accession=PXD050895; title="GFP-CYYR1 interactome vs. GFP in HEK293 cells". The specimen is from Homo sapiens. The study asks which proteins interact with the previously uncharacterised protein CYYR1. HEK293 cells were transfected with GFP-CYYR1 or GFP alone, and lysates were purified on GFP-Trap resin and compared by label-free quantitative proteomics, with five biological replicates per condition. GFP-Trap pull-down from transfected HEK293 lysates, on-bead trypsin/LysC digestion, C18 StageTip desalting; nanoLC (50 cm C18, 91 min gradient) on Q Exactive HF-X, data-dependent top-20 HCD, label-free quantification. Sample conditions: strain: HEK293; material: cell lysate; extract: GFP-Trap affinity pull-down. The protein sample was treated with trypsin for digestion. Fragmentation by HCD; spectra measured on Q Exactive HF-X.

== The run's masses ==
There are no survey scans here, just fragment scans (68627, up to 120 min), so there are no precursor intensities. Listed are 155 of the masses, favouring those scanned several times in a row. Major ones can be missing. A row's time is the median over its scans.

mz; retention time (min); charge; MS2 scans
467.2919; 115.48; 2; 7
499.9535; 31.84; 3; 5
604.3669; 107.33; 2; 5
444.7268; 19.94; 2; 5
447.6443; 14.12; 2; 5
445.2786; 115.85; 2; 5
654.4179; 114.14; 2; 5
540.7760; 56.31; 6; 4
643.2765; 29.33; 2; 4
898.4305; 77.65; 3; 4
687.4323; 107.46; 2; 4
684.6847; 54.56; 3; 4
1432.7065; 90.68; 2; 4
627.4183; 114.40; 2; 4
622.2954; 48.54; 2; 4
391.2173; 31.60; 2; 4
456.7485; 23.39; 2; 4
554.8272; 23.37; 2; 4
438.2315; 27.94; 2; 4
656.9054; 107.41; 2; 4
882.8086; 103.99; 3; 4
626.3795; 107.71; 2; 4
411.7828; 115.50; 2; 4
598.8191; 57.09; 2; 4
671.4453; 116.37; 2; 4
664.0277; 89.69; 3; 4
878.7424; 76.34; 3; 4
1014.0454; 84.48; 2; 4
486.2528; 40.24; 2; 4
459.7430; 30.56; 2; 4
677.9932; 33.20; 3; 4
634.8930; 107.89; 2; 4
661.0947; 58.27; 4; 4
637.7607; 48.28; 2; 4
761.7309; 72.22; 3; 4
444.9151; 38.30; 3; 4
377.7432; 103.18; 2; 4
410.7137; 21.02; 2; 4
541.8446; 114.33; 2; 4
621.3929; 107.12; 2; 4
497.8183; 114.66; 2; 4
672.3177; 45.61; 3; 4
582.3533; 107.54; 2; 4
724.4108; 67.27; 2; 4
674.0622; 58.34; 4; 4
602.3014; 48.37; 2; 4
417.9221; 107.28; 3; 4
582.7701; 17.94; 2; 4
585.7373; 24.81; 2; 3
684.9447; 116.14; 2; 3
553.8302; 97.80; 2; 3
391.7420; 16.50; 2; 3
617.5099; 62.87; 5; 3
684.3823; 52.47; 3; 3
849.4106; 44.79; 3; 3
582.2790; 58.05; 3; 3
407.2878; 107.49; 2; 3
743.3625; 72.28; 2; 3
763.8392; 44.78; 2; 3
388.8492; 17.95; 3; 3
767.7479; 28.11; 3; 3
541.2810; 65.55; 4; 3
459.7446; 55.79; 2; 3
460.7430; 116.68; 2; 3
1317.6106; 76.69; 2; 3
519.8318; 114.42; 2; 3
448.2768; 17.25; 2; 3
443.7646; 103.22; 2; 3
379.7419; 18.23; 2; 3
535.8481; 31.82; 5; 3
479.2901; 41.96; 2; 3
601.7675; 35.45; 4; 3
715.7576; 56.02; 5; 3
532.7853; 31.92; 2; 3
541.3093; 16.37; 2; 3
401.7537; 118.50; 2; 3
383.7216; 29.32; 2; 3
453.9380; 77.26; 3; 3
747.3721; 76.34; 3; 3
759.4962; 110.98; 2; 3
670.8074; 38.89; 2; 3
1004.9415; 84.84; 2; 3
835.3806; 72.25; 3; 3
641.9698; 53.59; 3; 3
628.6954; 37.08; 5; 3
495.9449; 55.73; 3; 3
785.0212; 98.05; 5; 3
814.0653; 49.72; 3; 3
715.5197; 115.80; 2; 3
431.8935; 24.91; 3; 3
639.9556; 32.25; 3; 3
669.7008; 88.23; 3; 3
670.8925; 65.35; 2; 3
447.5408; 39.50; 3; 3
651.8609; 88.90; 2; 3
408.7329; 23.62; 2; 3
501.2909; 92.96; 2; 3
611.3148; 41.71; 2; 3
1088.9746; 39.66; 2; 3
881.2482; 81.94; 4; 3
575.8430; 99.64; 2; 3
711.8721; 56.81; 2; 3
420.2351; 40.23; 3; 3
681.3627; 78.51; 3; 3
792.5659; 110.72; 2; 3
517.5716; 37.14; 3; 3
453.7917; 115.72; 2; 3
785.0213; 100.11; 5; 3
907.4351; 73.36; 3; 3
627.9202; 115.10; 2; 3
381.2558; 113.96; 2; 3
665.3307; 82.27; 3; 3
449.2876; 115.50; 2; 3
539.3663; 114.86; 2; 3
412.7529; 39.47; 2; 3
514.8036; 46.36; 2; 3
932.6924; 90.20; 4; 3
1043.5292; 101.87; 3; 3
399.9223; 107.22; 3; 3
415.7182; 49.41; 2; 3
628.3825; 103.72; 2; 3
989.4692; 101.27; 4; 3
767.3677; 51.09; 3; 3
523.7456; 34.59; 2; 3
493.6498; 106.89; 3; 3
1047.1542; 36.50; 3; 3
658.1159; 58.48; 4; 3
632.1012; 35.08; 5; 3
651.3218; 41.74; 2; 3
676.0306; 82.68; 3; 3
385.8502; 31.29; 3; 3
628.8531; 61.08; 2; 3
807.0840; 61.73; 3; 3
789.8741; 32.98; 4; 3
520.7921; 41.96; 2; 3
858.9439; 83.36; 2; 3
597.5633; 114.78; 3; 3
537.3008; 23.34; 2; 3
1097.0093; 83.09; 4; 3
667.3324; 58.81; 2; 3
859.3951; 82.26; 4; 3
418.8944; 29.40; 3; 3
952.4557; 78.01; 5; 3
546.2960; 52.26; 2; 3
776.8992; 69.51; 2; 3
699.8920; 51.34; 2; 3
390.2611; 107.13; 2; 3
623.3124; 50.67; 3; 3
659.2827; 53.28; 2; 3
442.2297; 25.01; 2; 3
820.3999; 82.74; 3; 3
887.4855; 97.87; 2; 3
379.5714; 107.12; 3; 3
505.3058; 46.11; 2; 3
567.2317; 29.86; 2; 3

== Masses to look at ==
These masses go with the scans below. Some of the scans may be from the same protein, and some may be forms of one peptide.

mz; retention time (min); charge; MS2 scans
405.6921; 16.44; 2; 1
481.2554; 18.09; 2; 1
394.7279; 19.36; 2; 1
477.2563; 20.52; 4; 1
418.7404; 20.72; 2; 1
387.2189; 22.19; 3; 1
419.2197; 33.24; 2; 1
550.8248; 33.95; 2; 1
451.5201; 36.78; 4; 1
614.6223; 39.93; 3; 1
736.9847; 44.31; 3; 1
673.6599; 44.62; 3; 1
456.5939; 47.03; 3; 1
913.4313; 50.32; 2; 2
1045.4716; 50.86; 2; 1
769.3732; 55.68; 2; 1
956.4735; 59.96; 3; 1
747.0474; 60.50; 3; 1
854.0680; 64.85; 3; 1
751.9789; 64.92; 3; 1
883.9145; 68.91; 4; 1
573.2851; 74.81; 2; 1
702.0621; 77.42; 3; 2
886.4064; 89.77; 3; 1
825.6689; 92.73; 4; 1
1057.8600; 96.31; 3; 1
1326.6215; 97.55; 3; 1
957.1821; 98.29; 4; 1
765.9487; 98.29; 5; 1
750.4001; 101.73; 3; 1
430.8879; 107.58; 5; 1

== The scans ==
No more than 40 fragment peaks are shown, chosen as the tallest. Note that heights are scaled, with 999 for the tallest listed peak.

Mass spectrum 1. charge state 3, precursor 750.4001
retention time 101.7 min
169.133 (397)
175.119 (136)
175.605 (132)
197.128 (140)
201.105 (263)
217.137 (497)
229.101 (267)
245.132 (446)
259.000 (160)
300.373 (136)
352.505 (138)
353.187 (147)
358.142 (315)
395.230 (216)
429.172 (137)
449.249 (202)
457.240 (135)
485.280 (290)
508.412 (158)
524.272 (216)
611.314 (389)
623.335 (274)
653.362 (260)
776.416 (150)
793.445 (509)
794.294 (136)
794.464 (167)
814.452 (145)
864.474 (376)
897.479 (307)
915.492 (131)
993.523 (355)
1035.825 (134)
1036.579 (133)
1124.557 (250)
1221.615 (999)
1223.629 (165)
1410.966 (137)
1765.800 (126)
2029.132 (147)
Peak labels: 395.230 y(3) +FTK; 524.272 y(4) +E; 623.335 y(5) +V; 793.445 y(7) +GL; 864.474 y(8) +A; 993.523 y(9) +E; 1124.557 y(10) +M; 1221.615 y(11) +P; 611.314 y(11)^2; 245.132 b(2) +LM; 814.452 b(8); 915.492 b(9) +T; 776.416 y(7)-NH3; 897.479 b(9)-H2O; 217.137 a(2); 201.105 internal PM-CO; 229.101 internal PM; 358.142 internal PME
Top hit: LMISAGQLTLPMEAGLVEFTK
Estimated probability: 99%

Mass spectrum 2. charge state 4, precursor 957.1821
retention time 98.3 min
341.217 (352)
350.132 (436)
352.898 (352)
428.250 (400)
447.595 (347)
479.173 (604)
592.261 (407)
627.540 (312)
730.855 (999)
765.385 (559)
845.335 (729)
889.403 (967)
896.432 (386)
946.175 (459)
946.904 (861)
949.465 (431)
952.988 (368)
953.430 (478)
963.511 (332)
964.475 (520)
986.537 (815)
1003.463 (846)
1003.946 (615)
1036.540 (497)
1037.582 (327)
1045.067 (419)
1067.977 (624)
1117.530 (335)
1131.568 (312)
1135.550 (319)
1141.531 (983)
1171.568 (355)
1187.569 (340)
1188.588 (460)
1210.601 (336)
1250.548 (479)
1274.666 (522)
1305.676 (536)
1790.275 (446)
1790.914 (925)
Peak labels: 730.855 y(12)^2; 889.403 y(15)^2 +AMD; 1003.463 y(17)^2 +LD; 1067.977 y(18)^2 +E; 1141.531 y(19)^2 +F; 350.132 b(3) +ADY; 479.173 b(4) +E; 592.261 b(5) +I; 1250.548 b(11); 1117.530 b(10)-H2O
Top hit: ADYEIASKEQDFFFELDAMDHLQSFIADCDRR
Estimated probability: 90%

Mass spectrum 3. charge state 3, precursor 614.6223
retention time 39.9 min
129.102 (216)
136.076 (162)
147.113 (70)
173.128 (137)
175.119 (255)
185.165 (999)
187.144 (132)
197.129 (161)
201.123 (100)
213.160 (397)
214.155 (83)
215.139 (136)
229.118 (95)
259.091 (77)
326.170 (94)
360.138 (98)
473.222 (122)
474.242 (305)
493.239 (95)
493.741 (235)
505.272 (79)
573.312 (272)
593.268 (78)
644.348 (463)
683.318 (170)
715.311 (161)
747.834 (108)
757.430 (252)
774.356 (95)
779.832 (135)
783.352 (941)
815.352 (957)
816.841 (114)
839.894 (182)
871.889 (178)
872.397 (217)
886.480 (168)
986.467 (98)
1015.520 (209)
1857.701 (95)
Peak labels: 175.119 y(1) +R; 593.268 y(5); 715.311 y(11)^2; 779.832 y(12)^2 +E; 815.352 y(13)^2 +A; 871.889 y(14)^2 +L; 213.160 b(2) +VL; 747.834 y(12)-CH4SO^2; 783.352 y(13)-CH4SO^2; 839.894 y(14)-CH4SO^2; 185.165 a(2); 136.076 immonium Y; 872.397 y(14)^2 13C
Top hit: VLAEMREQYEAM[Oxidation]AER
Estimated probability: 90%

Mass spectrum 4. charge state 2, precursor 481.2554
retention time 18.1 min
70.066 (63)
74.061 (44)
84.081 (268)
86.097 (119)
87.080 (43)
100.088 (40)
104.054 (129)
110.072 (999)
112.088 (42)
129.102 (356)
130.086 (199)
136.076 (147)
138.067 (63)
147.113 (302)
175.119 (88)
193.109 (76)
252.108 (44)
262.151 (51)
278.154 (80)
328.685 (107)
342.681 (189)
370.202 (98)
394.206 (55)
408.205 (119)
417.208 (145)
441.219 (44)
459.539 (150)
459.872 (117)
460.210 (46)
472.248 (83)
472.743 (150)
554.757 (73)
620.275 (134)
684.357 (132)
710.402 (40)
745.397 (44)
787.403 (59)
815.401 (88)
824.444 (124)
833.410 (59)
Peak labels: 147.113 y(1) +K; 278.154 y(2) +M; 441.219 y(3) +Y; 710.402 y(5) +RL; 824.444 y(6) +N; 252.108 b(2) +HN; 408.205 b(3) +R; 684.357 b(5) +LY; 342.681 b(5)^2; 815.401 b(6) +M; 129.102 y(1)-H2O; 130.086 y(1)-NH3; 787.403 a(6); 472.248 precursor-H2O^2; 472.743 precursor-NH3^2; 84.081 immonium K-NH3; 86.097 immonium L/I; 104.054 immonium M; 110.072 immonium H; 112.088 immonium R-NH3; 136.076 immonium Y
Top hit: HNRLYMK
Estimated probability: 99%

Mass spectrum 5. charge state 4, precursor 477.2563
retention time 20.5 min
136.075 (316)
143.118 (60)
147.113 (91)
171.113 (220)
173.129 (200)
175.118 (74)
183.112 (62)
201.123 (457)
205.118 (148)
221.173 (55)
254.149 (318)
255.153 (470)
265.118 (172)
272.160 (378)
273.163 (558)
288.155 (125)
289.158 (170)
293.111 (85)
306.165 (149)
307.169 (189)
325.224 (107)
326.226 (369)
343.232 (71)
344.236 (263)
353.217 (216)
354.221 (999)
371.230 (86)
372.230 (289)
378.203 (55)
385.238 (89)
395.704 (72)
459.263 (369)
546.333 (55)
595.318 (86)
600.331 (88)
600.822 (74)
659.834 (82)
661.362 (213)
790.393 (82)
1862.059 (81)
Peak labels: 147.113 y(1) +K; 183.112 b(2)-NH3
Top hit: KANIRNM[Oxidation]SVIAHVDHGK
Estimated probability: 45%

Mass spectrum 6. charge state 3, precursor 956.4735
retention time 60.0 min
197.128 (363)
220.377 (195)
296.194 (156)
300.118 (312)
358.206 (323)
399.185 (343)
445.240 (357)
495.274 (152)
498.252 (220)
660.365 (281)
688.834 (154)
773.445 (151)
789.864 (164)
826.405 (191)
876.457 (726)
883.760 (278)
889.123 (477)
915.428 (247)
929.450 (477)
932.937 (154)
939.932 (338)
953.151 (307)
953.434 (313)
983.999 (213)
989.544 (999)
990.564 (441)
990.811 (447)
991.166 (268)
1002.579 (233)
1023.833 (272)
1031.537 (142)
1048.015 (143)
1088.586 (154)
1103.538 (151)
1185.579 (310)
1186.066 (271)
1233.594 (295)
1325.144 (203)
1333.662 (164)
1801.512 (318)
Peak labels: 358.206 y(3) +PNK; 445.240 y(4) +S; 660.365 y(6) +SK; 773.445 y(7) +L; 876.457 y(8) +C; 989.544 y(9) +L; 495.274 y(9)^2; 1185.579 y(21)^2; 889.123 y(24)^3 +PVV; 300.118 b(3) +SDP; 399.185 b(4) +V; 498.252 b(5) +V; 1233.594 b(11); 789.864 b(14)^2 +SEE; 939.932 b(17)^2 +SNV; 197.128 internal PV; 296.194 internal PVV
Top hit: SDPVVSYRETVSEESNVLCLSKSPNK
Estimated probability: 90%

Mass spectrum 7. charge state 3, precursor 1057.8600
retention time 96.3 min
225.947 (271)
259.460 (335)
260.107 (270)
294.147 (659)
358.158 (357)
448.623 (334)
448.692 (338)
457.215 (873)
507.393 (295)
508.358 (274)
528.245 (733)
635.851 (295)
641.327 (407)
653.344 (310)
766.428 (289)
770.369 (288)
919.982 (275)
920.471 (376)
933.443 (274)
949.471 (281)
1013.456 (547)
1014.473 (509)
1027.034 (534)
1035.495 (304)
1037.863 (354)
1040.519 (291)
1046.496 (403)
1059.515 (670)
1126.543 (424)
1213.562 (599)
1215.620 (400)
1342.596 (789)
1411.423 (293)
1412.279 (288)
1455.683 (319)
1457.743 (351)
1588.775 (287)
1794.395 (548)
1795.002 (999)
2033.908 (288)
Peak labels: 294.147 y(2) +M[Oxidation]K; 457.215 y(3) +Y; 528.245 y(4) +A; 641.327 y(5) +L; 770.369 y(6) +E; 1013.456 y(8) +NE; 1126.543 y(9) +L; 1213.562 y(10) +S; 1342.596 y(11) +E; 1455.683 y(12) +I; 1215.620 b(11); 1457.743 b(13) +LE; 1588.775 b(14) +M; 653.344 b(6)-H2O; 766.428 b(7)-H2O; 358.158 internal LDE
Top hit: VLDELTLSKTDLEMQIESLNEELAYM[Oxidation]K
Estimated probability: 90%

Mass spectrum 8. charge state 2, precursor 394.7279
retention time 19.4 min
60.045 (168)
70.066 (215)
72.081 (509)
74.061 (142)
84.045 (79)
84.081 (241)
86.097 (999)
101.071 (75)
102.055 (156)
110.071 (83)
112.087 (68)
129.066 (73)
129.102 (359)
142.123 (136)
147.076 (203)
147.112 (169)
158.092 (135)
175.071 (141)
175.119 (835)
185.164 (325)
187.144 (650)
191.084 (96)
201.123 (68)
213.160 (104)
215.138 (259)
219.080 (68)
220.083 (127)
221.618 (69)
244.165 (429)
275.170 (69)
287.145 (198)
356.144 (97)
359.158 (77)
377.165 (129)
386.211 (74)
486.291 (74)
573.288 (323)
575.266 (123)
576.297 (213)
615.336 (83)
Peak labels: 147.112 y(1) +K; 275.170 y(2) +Q; 576.297 y(5) +TAE; 213.160 b(2) +VL; 129.102 y(1)-H2O; 185.164 a(2); 386.211 precursor-NH3^2; 72.081 immonium V; 74.061 immonium T; 84.045 immonium E-H2O; 84.081 immonium K-NH3; 86.097 immonium L/I; 101.071 immonium Q; 102.055 immonium E
Top hit: VLTAEQK
Estimated probability: 90%

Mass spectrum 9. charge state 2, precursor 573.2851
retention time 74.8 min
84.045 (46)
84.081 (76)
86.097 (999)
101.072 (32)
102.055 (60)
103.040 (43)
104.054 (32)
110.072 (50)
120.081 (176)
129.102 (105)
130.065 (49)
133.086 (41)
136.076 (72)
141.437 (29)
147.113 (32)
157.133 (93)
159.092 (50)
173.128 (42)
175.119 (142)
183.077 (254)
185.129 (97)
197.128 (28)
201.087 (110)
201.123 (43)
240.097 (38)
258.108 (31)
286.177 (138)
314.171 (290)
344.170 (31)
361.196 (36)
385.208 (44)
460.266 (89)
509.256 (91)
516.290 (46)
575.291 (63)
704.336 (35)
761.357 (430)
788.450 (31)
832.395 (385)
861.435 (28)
Peak labels: 175.119 y(1) +R; 361.196 y(2) +W; 460.266 y(3) +V; 575.291 y(4) +D; 704.336 y(5) +E; 761.357 y(6) +G; 832.395 y(7) +A; 201.087 b(2) +[Acetyl]-SA; 314.171 b(3) +L; 385.208 b(4) +A; 344.170 y(2)-NH3; 183.077 b(2)-H2O; 102.055 a(1); 286.177 a(3); 157.133 internal AL-CO; 185.129 internal AL; 240.097 internal AGE-H2O; 258.108 internal AGE; 84.045 immonium E-H2O; 86.097 immonium L/I; 159.092 immonium W
Top hit: [Acetyl]-SALAGEDVWR
Estimated probability: 99%

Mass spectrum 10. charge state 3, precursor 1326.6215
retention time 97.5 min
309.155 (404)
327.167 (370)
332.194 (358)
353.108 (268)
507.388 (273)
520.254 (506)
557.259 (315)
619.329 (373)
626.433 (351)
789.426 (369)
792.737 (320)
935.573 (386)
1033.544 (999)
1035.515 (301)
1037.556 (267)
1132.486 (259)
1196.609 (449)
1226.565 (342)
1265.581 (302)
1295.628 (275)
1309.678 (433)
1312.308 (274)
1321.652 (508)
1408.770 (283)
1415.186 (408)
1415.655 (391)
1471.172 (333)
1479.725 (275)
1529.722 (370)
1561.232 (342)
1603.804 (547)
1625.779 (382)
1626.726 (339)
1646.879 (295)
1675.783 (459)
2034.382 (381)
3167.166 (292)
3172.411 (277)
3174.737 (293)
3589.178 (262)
Peak labels: 332.194 y(3) +ANK; 520.254 y(5) +GM; 619.329 y(6) +V; 789.426 y(8) +GI; 1033.544 y(10) +PF; 1196.609 y(11) +Y; 1415.186 y(26)^2; 1675.783 y(30)^2; 1132.486 b(10)-NH3; 3172.411 b(28)-NH3; 309.155 internal PTQ-H2O; 327.167 internal PTQ; 557.259 internal PTQTE
Top hit: SVDPTQTEYQGMIEIVEEGDM[Oxidation]KGEVYPFGIVGMANK
Estimated probability: 30%
Other possibilities: SVDPTQTEYQGM[Oxidation]IEIVEEGDMKGEVYPFGIVGMANK (30%)
The fragments leave the site open.

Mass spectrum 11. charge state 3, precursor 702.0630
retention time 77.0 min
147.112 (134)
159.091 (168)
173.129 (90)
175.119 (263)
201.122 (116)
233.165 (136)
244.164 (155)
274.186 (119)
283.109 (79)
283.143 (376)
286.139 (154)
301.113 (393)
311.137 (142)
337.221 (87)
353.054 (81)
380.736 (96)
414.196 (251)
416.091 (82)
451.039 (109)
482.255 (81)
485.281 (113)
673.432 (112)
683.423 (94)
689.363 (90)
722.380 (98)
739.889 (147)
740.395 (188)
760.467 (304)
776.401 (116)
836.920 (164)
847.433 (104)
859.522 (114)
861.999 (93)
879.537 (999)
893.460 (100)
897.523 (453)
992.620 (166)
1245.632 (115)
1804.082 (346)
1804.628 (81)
Peak labels: 175.119 y(1) +R; 274.186 y(2) +V; 673.432 y(6); 337.221 y(6)^2; 760.467 y(7) +S; 380.736 y(7)^2; 859.522 y(8) +V; 861.999 y(16)^2; 897.523 y(17)^2 +A; 311.137 b(2) +FY; 1245.632 b(11); 283.143 a(2)
Top hit: FYAFGRVFSGLVSTGLKVR
Estimated probability: 90%

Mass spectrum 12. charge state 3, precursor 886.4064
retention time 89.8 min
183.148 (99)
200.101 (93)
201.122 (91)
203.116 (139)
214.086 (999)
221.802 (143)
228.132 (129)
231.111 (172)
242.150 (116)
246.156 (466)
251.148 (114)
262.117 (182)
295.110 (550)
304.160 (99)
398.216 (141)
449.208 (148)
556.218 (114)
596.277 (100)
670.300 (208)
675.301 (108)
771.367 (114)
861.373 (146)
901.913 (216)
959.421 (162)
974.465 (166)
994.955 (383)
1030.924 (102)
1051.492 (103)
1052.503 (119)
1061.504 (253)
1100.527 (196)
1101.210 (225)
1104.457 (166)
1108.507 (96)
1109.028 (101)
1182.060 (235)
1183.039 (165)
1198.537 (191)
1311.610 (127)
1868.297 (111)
Peak labels: 304.160 y(2) +ER; 675.301 y(5) +QNE; 861.373 y(6) +W; 974.465 y(7) +L; 1061.504 y(8) +S; 1198.537 y(9) +H; 1311.610 y(10) +L; 771.367 y(12)^2 +TE; 901.913 y(15)^2 +GGF; 959.421 y(16)^2 +D; 994.955 y(17)^2 +A; 1051.492 y(18)^2 +I; 1108.507 y(19)^2 +N; 1182.060 y(20)^2 +F; 295.110 b(2) +FM[Oxidation]; 556.218 b(4) +FN; 231.111 b(2)-CH4SO; 262.117 internal GGF
Top hit: FM[Oxidation]FNIADGGFTELHSLWQNEER
Estimated probability: 99%

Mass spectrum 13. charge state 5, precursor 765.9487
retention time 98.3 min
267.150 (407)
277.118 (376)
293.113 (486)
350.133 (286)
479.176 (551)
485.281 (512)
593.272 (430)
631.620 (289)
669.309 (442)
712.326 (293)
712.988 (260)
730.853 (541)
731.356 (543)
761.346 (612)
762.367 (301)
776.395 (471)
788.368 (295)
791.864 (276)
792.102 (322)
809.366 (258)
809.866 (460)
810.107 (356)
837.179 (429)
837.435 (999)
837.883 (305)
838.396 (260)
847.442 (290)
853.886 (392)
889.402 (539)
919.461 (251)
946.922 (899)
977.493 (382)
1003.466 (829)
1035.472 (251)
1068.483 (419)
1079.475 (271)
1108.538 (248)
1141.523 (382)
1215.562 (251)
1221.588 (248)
Same neutral mass as scan 2, at another charge and at about the same time. Recurring here: that scan's b(3), b(4), y(12)^2, y(15)^2, y(17)^2 and y(19)^2.
Peak labels: 730.853 y(12)^2; 788.368 y(13)^2 +D; 853.886 y(14)^2 +M; 889.402 y(15)^2 +A; 593.272 y(15)^3; 946.922 y(16)^2 +D; 631.620 y(16)^3; 1003.466 y(17)^2 +L; 669.309 y(17)^3; 712.326 y(18)^3 +E; 1141.523 y(19)^2 +F; 761.346 y(19)^3; 350.133 b(3) +ADY; 479.176 b(4) +E; 277.118 internal FE; 293.113 internal YE; 731.356 y(12)^2 13C
Top hit: ADYEIASKEQDFFFELDAMDHLQSFIADCDRR
Estimated probability: 90%

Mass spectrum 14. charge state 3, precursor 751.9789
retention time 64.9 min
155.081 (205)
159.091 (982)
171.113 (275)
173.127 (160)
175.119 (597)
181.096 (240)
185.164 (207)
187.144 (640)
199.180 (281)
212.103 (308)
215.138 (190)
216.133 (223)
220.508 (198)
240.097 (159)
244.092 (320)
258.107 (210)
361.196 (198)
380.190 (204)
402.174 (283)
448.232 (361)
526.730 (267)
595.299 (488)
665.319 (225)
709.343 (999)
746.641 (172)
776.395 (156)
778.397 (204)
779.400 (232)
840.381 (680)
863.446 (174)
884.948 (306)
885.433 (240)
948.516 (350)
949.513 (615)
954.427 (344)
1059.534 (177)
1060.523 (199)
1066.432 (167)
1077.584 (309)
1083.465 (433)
Peak labels: 175.119 y(1) +R; 361.196 y(2) +W; 448.232 y(3) +S; 595.299 y(4) +F; 709.343 y(5) +N; 840.381 y(6) +M; 954.427 y(7) +N; 1083.465 y(8) +E; 244.092 b(3) +AGD; 1066.432 y(8)-NH3; 212.103 internal PN; 159.091 immonium W
Top hit: AGDWKCPNP[Oxidation]T[Dehydrated]CENMNFSWR
Estimated probability: 15%
Other possibilities: AGDWKCP[Oxidation]NPT[Dehydrated]CENMNFSWR (15%); AGDW[Oxidation]KCPNPT[Dehydrated]CENMNFSWR (10%)
The fragments leave the site open.

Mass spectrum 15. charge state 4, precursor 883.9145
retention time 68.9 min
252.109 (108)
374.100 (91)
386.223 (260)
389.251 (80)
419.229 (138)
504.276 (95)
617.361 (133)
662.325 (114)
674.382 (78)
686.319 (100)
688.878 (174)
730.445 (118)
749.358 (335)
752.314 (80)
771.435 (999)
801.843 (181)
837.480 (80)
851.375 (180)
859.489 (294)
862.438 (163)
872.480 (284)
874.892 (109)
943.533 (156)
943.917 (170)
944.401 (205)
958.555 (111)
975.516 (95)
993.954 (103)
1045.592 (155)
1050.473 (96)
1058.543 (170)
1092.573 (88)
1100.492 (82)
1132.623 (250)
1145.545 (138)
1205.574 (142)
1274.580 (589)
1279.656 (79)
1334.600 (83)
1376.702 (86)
Peak labels: 389.251 y(3) +LTR; 504.276 y(4) +D; 617.361 y(5) +I; 674.382 y(6) +G; 771.435 y(7) +P; 386.223 y(7)^2; 872.480 y(8) +T; 1058.543 y(10) +DA; 1205.574 y(11) +M[Oxidation]; 252.109 b(2) +NH; 752.314 b(12)^2; 801.843 b(13)^2 +V; 851.375 b(14)^2 +V; 943.917 b(16)^2 +GQ; 1050.473 b(18)^2 +VN
Top hit: NHEEEMKEFSNQVVGQVNVEM[Oxidation]DATPGIDLTR
Estimated probability: 99%
Another precursor seems to contribute: LTESINRDSEEPFSSVEIQAALSK (3+), giving 730.445 y(7); 859.489 y(8); 958.555 y(9); 1045.592 y(10); 1132.623 y(11); 1145.545 b(10); 1274.580 b(11)

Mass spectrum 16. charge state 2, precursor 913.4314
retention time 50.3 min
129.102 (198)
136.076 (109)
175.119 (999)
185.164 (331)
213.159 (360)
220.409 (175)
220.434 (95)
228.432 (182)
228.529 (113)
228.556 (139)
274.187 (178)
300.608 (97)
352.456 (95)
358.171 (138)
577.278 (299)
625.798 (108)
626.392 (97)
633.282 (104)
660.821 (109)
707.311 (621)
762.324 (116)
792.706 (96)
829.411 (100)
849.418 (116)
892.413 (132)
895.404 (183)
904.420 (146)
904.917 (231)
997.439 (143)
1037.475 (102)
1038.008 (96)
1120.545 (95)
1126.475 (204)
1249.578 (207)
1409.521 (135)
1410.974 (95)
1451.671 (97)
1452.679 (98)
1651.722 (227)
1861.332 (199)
Against scan 3, the neutral mass is about 16.00 Da lighter. Shared peaks include that scan's b(2) and y(1). Moved by the same mass, divided by the ion's charge: that scan's y(5) to 577.278, y(11)^2 to 707.311.
Peak labels: 175.119 y(1) +R; 577.278 y(5); 997.439 y(8) +QYE; 1126.475 y(9) +E; 707.311 y(11)^2 +MR; 213.159 b(2) +VL; 829.411 b(7); 1120.545 b(9) +QY; 1249.578 b(10) +E; 660.821 b(11)^2 +A; 1451.671 b(12) +M; 1651.722 b(14) +AE; 358.171 y(3)-NH3; 633.282 y(10)-NH3^2; 185.164 a(2); 904.420 precursor-H2O^2; 904.917 precursor-NH3^2; 136.076 immonium Y; 1452.679 b(12) 13C
Top hit: VLAEMREQYEAMAER
Estimated probability: 99%

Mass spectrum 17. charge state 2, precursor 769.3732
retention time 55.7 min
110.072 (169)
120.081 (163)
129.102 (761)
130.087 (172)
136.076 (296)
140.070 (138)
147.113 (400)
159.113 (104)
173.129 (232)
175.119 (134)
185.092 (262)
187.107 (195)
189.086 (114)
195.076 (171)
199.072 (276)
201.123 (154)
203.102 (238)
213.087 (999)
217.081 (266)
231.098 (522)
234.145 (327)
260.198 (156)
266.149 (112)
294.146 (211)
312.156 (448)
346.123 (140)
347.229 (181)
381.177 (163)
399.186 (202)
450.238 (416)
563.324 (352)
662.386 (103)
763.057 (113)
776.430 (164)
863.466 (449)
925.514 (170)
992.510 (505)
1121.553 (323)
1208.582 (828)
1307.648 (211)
Peak labels: 147.113 y(1) +K; 234.145 y(2) +S; 347.229 y(3) +L; 450.238 y(4) +C; 563.324 y(5) +L; 662.386 y(6) +V; 776.430 y(7) +N; 863.466 y(8) +S; 992.510 y(9) +E; 1121.553 y(10) +E; 1208.582 y(11) +S; 1307.648 y(12) +V; 231.098 b(2) +ET; 129.102 y(1)-H2O; 130.087 y(1)-NH3; 213.087 b(2)-H2O; 312.156 b(3)-H2O; 399.186 b(4)-H2O; 203.102 a(2); 159.113 internal VS-CO; 173.129 internal TV-CO; 187.107 internal VS; 189.086 internal SE-CO; 199.072 internal SE-H2O; 201.123 internal TV; 217.081 internal SE; 346.123 internal SEE
Top hit: ETVSEESNVLCLSK
Estimated probability: 99%

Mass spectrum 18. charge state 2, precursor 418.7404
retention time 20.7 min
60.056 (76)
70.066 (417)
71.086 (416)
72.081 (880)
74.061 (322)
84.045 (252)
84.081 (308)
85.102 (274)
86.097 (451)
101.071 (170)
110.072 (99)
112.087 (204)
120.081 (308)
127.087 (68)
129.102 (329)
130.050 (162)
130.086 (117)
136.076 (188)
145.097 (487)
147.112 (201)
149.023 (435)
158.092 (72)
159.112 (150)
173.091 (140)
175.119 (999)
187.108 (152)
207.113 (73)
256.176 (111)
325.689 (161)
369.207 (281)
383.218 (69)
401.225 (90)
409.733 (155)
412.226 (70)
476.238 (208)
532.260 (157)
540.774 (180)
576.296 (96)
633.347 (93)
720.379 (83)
Peak labels: 175.119 y(1) +R; 325.689 y(5)^2; 369.207 y(6)^2 +S; 187.108 b(2) +VS; 158.092 y(1)-NH3; 633.347 y(5)-NH3; 720.379 y(6)-NH3; 159.112 a(2); 409.733 precursor-H2O^2; 72.081 immonium V; 74.061 immonium T; 112.087 immonium R-NH3; 120.081 immonium F
Top hit: VSFATRR
Estimated probability: 95%

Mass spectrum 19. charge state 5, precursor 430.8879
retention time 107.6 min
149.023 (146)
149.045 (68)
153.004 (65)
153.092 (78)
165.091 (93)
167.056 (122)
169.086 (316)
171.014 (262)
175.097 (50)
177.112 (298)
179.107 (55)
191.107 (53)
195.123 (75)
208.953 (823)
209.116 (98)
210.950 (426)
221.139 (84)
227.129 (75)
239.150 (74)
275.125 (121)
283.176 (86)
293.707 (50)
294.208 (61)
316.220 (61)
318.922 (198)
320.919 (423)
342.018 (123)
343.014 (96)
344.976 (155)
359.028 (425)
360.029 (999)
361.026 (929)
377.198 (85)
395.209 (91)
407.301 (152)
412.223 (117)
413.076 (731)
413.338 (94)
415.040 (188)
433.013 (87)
Peak labels: no assignments
Top hit: not identified

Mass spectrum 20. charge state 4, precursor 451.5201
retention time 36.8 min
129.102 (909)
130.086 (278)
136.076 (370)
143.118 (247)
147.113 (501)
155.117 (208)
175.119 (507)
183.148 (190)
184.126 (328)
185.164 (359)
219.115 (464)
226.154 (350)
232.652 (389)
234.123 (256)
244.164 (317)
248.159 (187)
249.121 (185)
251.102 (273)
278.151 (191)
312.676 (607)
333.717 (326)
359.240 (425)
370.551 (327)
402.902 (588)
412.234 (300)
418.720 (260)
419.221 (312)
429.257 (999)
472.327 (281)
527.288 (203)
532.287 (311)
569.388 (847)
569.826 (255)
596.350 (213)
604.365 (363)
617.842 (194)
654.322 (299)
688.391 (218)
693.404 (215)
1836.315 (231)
Peak labels: 175.119 y(1) +R; 359.240 y(3) +LA; 472.327 y(4) +L; 569.388 y(5) +P; 333.717 y(6)^2 +P; 617.842 b(11)^2; 412.234 b(11)^3; 143.118 a(2)
Top hit: GLRNDKDKPLPPLLAR
Estimated probability: 90%

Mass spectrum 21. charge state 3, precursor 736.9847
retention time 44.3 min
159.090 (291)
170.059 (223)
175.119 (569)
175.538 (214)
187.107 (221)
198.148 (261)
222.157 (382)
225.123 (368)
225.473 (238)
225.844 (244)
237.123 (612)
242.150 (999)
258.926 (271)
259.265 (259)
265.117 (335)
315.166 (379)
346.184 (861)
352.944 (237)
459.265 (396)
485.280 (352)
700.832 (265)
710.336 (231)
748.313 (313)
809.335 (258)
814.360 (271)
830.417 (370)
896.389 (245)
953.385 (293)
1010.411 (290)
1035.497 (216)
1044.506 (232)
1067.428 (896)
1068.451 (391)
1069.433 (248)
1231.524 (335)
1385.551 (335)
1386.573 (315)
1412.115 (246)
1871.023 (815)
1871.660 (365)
Peak labels: 175.119 y(1) +R; 346.184 y(4) +GGG; 459.265 y(5) +L; 809.335 y(7) +C[Cysteinyl]Q; 953.385 y(9) +GS; 1010.411 y(10) +G; 1067.428 y(11) +G; 1385.551 y(15); 242.150 b(2) +LQ; 225.123 b(2)-NH3
Top hit: LQSSSASYGGGFGGGSC[Cysteinyl]QLGGGR
Estimated probability: 40%

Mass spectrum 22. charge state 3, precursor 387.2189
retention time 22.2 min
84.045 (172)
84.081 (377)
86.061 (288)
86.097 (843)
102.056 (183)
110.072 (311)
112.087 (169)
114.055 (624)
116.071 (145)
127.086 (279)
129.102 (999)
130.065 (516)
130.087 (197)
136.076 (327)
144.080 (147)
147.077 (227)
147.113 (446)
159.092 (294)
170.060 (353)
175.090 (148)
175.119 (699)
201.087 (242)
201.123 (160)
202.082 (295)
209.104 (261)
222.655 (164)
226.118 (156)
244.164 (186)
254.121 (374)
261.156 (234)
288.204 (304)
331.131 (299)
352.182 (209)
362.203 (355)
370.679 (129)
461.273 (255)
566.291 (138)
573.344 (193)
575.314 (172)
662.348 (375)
Peak labels: 147.113 y(1) +K; 573.344 y(5); 129.102 y(1)-H2O; 130.087 y(1)-NH3; 147.077 a(2); 84.045 immonium E-H2O; 84.081 immonium K-NH3; 86.097 immonium L/I; 102.056 immonium E; 112.087 immonium R-NH3
Top hit: SSAEVIAQARK
Estimated probability: 60%

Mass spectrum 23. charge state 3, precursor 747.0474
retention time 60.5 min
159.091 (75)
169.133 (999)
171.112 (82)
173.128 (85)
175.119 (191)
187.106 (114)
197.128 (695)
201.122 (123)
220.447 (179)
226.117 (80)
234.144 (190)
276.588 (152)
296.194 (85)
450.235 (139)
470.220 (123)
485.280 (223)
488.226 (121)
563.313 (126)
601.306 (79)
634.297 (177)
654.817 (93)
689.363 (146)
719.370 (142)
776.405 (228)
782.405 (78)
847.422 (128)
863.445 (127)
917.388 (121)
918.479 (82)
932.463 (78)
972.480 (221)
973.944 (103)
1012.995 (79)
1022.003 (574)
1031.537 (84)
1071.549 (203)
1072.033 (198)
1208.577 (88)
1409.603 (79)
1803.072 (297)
Relative to scan 17, this peptide measures about 701.39 Da heavier. The peaks in common include that scan's y(2), y(4), y(5) and y(11).
Peak labels: 234.144 y(2) +SK; 450.235 y(4) +CL; 563.313 y(5) +L; 1208.577 y(11); 847.422 y(15)^2; 972.480 y(17)^2 +SY; 1022.003 y(18)^2 +V; 1071.549 y(19)^2 +V; 197.128 b(2) +PV; 296.194 b(3) +V; 1031.537 b(9); 1012.995 y(18)-H2O^2; 169.133 a(2); 173.128 internal TV-CO; 187.106 internal VS; 201.122 internal TV
Top hit: PVVSYRETVSEESNVLCLSK
Estimated probability: 90%

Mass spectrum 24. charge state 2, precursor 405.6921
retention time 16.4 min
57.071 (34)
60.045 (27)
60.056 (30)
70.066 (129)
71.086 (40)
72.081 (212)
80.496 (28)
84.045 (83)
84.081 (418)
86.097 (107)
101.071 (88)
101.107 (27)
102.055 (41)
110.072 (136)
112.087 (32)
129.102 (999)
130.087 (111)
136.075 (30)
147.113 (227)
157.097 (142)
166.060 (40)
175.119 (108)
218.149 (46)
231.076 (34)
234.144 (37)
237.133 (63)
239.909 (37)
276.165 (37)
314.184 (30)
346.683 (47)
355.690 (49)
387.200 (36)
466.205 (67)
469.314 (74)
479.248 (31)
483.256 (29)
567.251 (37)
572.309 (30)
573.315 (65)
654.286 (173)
Peak labels: 175.119 y(1) +R; 276.165 y(2) +T; 466.205 y(4) +CS; 567.251 y(5) +T; 654.286 y(6) +S; 157.097 b(2) +GV; 129.102 a(2); 60.045 immonium S; 72.081 immonium V; 112.087 immonium R-NH3
Top hit: GVSTCSTR
Estimated probability: 98%

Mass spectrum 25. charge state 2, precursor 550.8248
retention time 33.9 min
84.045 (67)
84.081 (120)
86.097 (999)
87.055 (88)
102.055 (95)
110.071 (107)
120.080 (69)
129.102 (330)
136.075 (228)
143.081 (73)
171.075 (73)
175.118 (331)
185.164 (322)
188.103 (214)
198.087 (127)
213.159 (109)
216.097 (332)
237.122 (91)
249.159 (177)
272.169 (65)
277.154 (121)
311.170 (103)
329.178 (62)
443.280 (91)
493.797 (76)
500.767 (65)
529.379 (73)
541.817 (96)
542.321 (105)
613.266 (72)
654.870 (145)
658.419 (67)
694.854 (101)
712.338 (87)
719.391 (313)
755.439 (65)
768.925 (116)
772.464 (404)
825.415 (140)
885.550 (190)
Peak labels: 175.118 y(1) +R; 529.379 y(4) +IIK; 658.419 y(5) +E; 772.464 y(6) +N; 885.550 y(7) +I; 443.280 y(7)^2; 493.797 y(8)^2 +T; 216.097 b(2) +NT; 329.178 b(3) +I; 755.439 y(6)-NH3; 198.087 b(2)-H2O; 311.170 b(3)-H2O; 87.055 a(1); 188.103 a(2); 541.817 precursor-H2O^2; 84.045 immonium E-H2O; 84.081 immonium K-NH3; 86.097 immonium L/I; 102.055 immonium E; 542.321 precursor-H2O^2 13C
Top hit: NTINEIIKR
Estimated probability: 99%

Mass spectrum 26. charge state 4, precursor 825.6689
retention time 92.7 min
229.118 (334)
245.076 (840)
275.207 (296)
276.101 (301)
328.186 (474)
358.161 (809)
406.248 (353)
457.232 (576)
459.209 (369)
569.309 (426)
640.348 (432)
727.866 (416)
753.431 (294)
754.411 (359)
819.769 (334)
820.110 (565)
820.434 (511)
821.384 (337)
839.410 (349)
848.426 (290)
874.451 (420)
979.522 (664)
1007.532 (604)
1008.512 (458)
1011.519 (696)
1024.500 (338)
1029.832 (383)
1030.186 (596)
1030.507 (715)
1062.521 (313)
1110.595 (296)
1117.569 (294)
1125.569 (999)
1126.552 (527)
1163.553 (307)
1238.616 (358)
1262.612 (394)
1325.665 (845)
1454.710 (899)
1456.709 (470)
Peak labels: 275.207 y(2) +KK; 406.248 y(3) +M; 569.309 y(4) +Y; 640.348 y(5) +A; 753.431 y(6) +L; 1011.519 y(8) +EE; 1125.569 y(9) +N; 1325.665 y(11) +SL; 1454.710 y(12) +E; 727.866 y(12)^2; 848.426 y(14)^2 +QI; 839.410 y(21)^3; 1029.832 y(26)^3; 328.186 b(3) +VLD; 457.232 b(4) +E; 229.118 internal LD; 245.076 internal DE; 276.101 internal M[Oxidation]Q; 358.161 internal LDE; 459.209 internal DELT
Top hit: VLDELTLSKTDLEM[Oxidation]QIESLNEELAYMKK
Estimated probability: 99%

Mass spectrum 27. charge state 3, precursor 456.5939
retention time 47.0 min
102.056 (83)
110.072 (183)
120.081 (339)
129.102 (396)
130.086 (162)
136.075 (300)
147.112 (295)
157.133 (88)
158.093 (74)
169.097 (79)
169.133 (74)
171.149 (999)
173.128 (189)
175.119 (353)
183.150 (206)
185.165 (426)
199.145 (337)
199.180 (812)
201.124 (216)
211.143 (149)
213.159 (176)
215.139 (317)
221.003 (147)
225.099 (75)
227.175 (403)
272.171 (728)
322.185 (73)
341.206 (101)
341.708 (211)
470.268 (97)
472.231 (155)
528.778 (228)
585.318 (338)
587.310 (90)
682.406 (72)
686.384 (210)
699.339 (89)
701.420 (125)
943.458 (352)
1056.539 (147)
Peak labels: 147.112 y(1) +K; 943.458 y(7); 472.231 y(7)^2; 1056.539 y(8) +L; 528.778 y(8)^2; 585.318 y(9)^2 +I; 199.145 b(2) +VV; 129.102 y(1)-H2O; 130.086 y(1)-NH3; 171.149 a(2); 120.081 immonium F; 136.075 immonium Y
Top hit: VVILSQDRFYK
Estimated probability: 90%

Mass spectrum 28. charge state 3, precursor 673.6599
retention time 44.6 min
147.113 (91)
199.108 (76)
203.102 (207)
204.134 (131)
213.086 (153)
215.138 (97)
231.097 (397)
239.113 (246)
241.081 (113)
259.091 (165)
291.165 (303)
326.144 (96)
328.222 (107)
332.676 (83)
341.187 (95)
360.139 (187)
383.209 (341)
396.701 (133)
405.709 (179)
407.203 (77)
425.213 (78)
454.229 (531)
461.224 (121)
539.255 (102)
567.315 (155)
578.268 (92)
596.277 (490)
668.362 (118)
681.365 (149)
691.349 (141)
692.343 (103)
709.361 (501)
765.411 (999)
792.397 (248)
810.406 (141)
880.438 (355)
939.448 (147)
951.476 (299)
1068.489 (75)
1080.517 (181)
Peak labels: 147.113 y(1) +K; 204.134 y(2) +G; 291.165 y(3) +S; 454.229 y(4) +Y; 567.315 y(5) +I; 668.362 y(6) +T; 765.411 y(7) +P; 383.209 y(7)^2; 880.438 y(8) +D; 951.476 y(9) +A; 1080.517 y(10) +E; 239.113 b(2) +TH; 326.144 b(3) +S; 425.213 b(4) +V; 539.255 b(5) +N; 596.277 b(6) +G; 709.361 b(7) +I; 810.406 b(8) +T; 405.709 b(8)^2; 939.448 b(9) +E; 1068.489 b(10) +E; 407.203 b(4)-H2O; 578.268 b(6)-H2O; 691.349 b(7)-H2O; 792.397 b(8)-H2O; 396.701 b(8)-H2O^2; 461.224 b(9)-H2O^2; 681.365 a(7); 199.108 internal PT; 203.102 internal TE-CO; 213.086 internal DP; 215.138 internal IT; 231.097 internal TE; 241.081 internal EE-H2O; 259.091 internal EE; 360.139 internal TEE
Top hit: THSVNGITEEADPTIYSGK
Estimated probability: 99%

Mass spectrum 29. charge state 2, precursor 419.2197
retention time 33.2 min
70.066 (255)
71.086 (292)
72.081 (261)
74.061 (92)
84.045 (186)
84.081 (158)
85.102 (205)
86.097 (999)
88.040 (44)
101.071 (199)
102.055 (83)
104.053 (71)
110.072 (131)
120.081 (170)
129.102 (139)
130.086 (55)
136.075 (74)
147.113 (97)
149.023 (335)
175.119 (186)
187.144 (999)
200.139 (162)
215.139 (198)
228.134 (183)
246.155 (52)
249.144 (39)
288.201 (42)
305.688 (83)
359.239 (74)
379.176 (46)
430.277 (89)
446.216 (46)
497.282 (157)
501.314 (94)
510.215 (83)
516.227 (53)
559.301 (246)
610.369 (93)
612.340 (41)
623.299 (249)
Peak labels: 175.119 y(1) +R; 379.176 y(3) +M[Oxidation]G; 510.215 y(4) +M; 623.299 y(5) +L; 215.139 b(2) +TI; 446.216 y(4)-CH4SO; 559.301 y(5)-CH4SO; 74.061 a(1); 187.144 a(2); 86.097 immonium L/I; 104.053 immonium M
Top hit: TILMM[Oxidation]GR
Estimated probability: 95%
Another precursor seems to contribute: KEEELQAALAR (3+), giving 246.155 y(2); 359.239 y(3); 430.277 y(4); 501.314 y(5); 516.227 b(4)

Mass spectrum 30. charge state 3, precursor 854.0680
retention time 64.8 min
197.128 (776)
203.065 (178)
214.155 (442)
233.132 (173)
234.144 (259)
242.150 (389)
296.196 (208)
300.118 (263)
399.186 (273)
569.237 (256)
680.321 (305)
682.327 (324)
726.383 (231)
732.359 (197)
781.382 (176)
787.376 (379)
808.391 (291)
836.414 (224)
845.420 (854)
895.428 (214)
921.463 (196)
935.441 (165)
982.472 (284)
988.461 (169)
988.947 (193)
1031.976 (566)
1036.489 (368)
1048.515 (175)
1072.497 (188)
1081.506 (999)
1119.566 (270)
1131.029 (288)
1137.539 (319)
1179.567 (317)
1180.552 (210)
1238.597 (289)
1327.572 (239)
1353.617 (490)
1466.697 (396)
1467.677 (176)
Compared with scan 6, the neutral mass is about 307.22 Da lighter. Recurring here: scan 6's b(3) and b(4). Shifted by that mass, divided by the ion's charge: that scan's y(8) to 569.237 (y(4) here), y(9) to 682.327 (y(5) here), y(21)^2 to 1031.976 (y(17)^2 here).
Peak labels: 234.144 y(2) +SK; 569.237 y(4) +C[Cysteinyl]L; 682.327 y(5) +L; 781.382 y(6) +V; 895.428 y(7) +N; 982.472 y(8) +S; 1327.572 y(11) +SEE; 988.461 y(16)^2; 1031.976 y(17)^2 +S; 1081.506 y(18)^2 +V; 1131.029 y(19)^2 +V; 1179.567 y(20)^2 +P; 203.065 b(2) +SD; 300.118 b(3) +P; 399.186 b(4) +V; 1072.497 y(18)-H2O^2; 296.196 internal PVV
Top hit: SDPVVSYRETVSEESNVLC[Cysteinyl]LSK
Estimated probability: 85%

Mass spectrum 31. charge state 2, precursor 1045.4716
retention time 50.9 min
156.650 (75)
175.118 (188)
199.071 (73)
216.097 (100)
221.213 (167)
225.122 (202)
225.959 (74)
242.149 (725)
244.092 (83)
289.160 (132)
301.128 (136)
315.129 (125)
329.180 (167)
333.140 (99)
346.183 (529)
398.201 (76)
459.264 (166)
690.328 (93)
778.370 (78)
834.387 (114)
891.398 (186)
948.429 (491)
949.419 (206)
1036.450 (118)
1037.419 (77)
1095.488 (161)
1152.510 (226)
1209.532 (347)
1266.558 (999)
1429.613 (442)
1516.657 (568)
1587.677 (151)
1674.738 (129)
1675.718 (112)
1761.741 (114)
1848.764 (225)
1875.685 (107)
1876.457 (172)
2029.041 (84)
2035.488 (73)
Peak labels: 175.118 y(1) +R; 289.160 y(3) +GG; 346.183 y(4) +G; 459.264 y(5) +L; 690.328 y(7) +CQ; 834.387 y(9) +GS; 891.398 y(10) +G; 948.429 y(11) +G; 1095.488 y(12) +F; 1152.510 y(13) +G; 1209.532 y(14) +G; 1266.558 y(15) +G; 1429.613 y(16) +Y; 1516.657 y(17) +S; 1587.677 y(18) +A; 1674.738 y(19) +S; 1761.741 y(20) +S; 1848.764 y(21) +S; 242.149 b(2) +LQ; 329.180 b(3) +S; 225.122 b(2)-NH3; 398.201 b(4)-H2O; 1036.450 precursor-H2O^2; 216.097 internal QS; 333.140 internal SSSA
Top hit: LQSSSASYGGGFGGGSCQLGGGR
Estimated probability: 99%

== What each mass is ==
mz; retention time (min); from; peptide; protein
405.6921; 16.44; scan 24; GVSTCSTR; KRT13 (or a close relative), a contaminant
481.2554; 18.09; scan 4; HNRLYMK; EEF2
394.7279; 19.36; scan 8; VLTAEQK; UCK1
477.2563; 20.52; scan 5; KANIRNM[Oxidation]SVIAHVDHGK (only a guess); EEF2, if the peptide is right
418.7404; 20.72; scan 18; VSFATRR; FUS (or a close relative)
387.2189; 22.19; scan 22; SSAEVIAQARK (uncertain); DPYSL2, if the peptide is right
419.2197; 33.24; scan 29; TILMM[Oxidation]GR; EEF2
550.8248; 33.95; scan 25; NTINEIIKR; LPCAT2
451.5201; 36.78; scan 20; GLRNDKDKPLPPLLAR; CHD4
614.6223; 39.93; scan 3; VLAEMREQYEAM[Oxidation]AER; KRT13 (or a close relative), a contaminant
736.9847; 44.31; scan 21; LQSSSASYGGGFGGGSC[Cysteinyl]QLGGGR (only a guess); KRT13 (or a close relative), a contaminant, if the peptide is right
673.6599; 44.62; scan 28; THSVNGITEEADPTIYSGK; CSDE1
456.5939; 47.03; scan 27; VVILSQDRFYK; UCK1
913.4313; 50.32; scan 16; VLAEMREQYEAMAER; KRT13 (or a close relative), a contaminant
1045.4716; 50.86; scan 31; LQSSSASYGGGFGGGSCQLGGGR; KRT13 (or a close relative), a contaminant
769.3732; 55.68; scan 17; ETVSEESNVLCLSK; EEF2
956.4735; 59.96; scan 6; SDPVVSYRETVSEESNVLCLSKSPNK; EEF2
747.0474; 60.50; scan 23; PVVSYRETVSEESNVLCLSK; EEF2
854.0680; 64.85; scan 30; SDPVVSYRETVSEESNVLC[Cysteinyl]LSK; EEF2
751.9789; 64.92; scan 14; AGDWKCPNP[Oxidation]T[Dehydrated]CENMNFSWR (only a guess); FUS, if the peptide is right
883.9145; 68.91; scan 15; NHEEEMKEFSNQVVGQVNVEM[Oxidation]DATPGIDLTR; KRT13 (or a close relative), a contaminant
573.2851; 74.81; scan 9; [Acetyl]-SALAGEDVWR; LIMK2
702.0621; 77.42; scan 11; FYAFGRVFSGLVSTGLKVR; EEF2
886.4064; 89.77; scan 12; FM[Oxidation]FNIADGGFTELHSLWQNEER; CHD4
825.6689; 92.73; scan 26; VLDELTLSKTDLEM[Oxidation]QIESLNEELAYMKK; KRT13 (or a close relative), a contaminant
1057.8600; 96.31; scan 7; VLDELTLSKTDLEMQIESLNEELAYM[Oxidation]K; KRT13 (or a close relative), a contaminant
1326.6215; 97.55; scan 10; SVDPTQTEYQGMIEIVEEGDM[Oxidation]KGEVYPFGIVGMANK (only a guess); CSDE1, if the peptide is right
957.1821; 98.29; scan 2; ADYEIASKEQDFFFELDAMDHLQSFIADCDRR; LUC7L2
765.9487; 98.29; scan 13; ADYEIASKEQDFFFELDAMDHLQSFIADCDRR; LUC7L2
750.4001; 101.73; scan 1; LMISAGQLTLPMEAGLVEFTK; LPCAT2
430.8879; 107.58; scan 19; unlabelled; -

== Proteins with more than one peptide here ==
- Scans 1 and 25: 2 peptides of Lysophosphatidylcholine acyltransferase 2 (LPCAT2, Q7L5N7). These scans cover residues 197-205 and 328-348 of its 544 residues.
- Scans 3, 7, 15, 16, 24, 26 and 31: 6 peptides of Keratin, type I cytoskeletal 13 (KRT13, P13646), a common contaminant. These scans cover residues 5-35 and 214-287 of its 458 residues. Scan 21 may belong here too.
- Scans 4, 6, 11, 17, 23, 29 and 30: 7 peptides of Elongation factor 2 (EEF2, P13639). These scans cover residues 410-428, 450-456 and 573-605 of its 858 residues. Scan 5 may belong here too.
- Scans 8 and 27: 2 peptides of Uridine-cytidine kinase 1 (UCK1, Q9HA47). These scans cover residues 59-76 of its 277 residues.
- Scans 12 and 20: 2 peptides of Chromodomain-helicase-DNA-binding protein 4 (CHD4, Q14839). These scans cover residues 1391-1406 and 1696-1717 of its 1912 residues.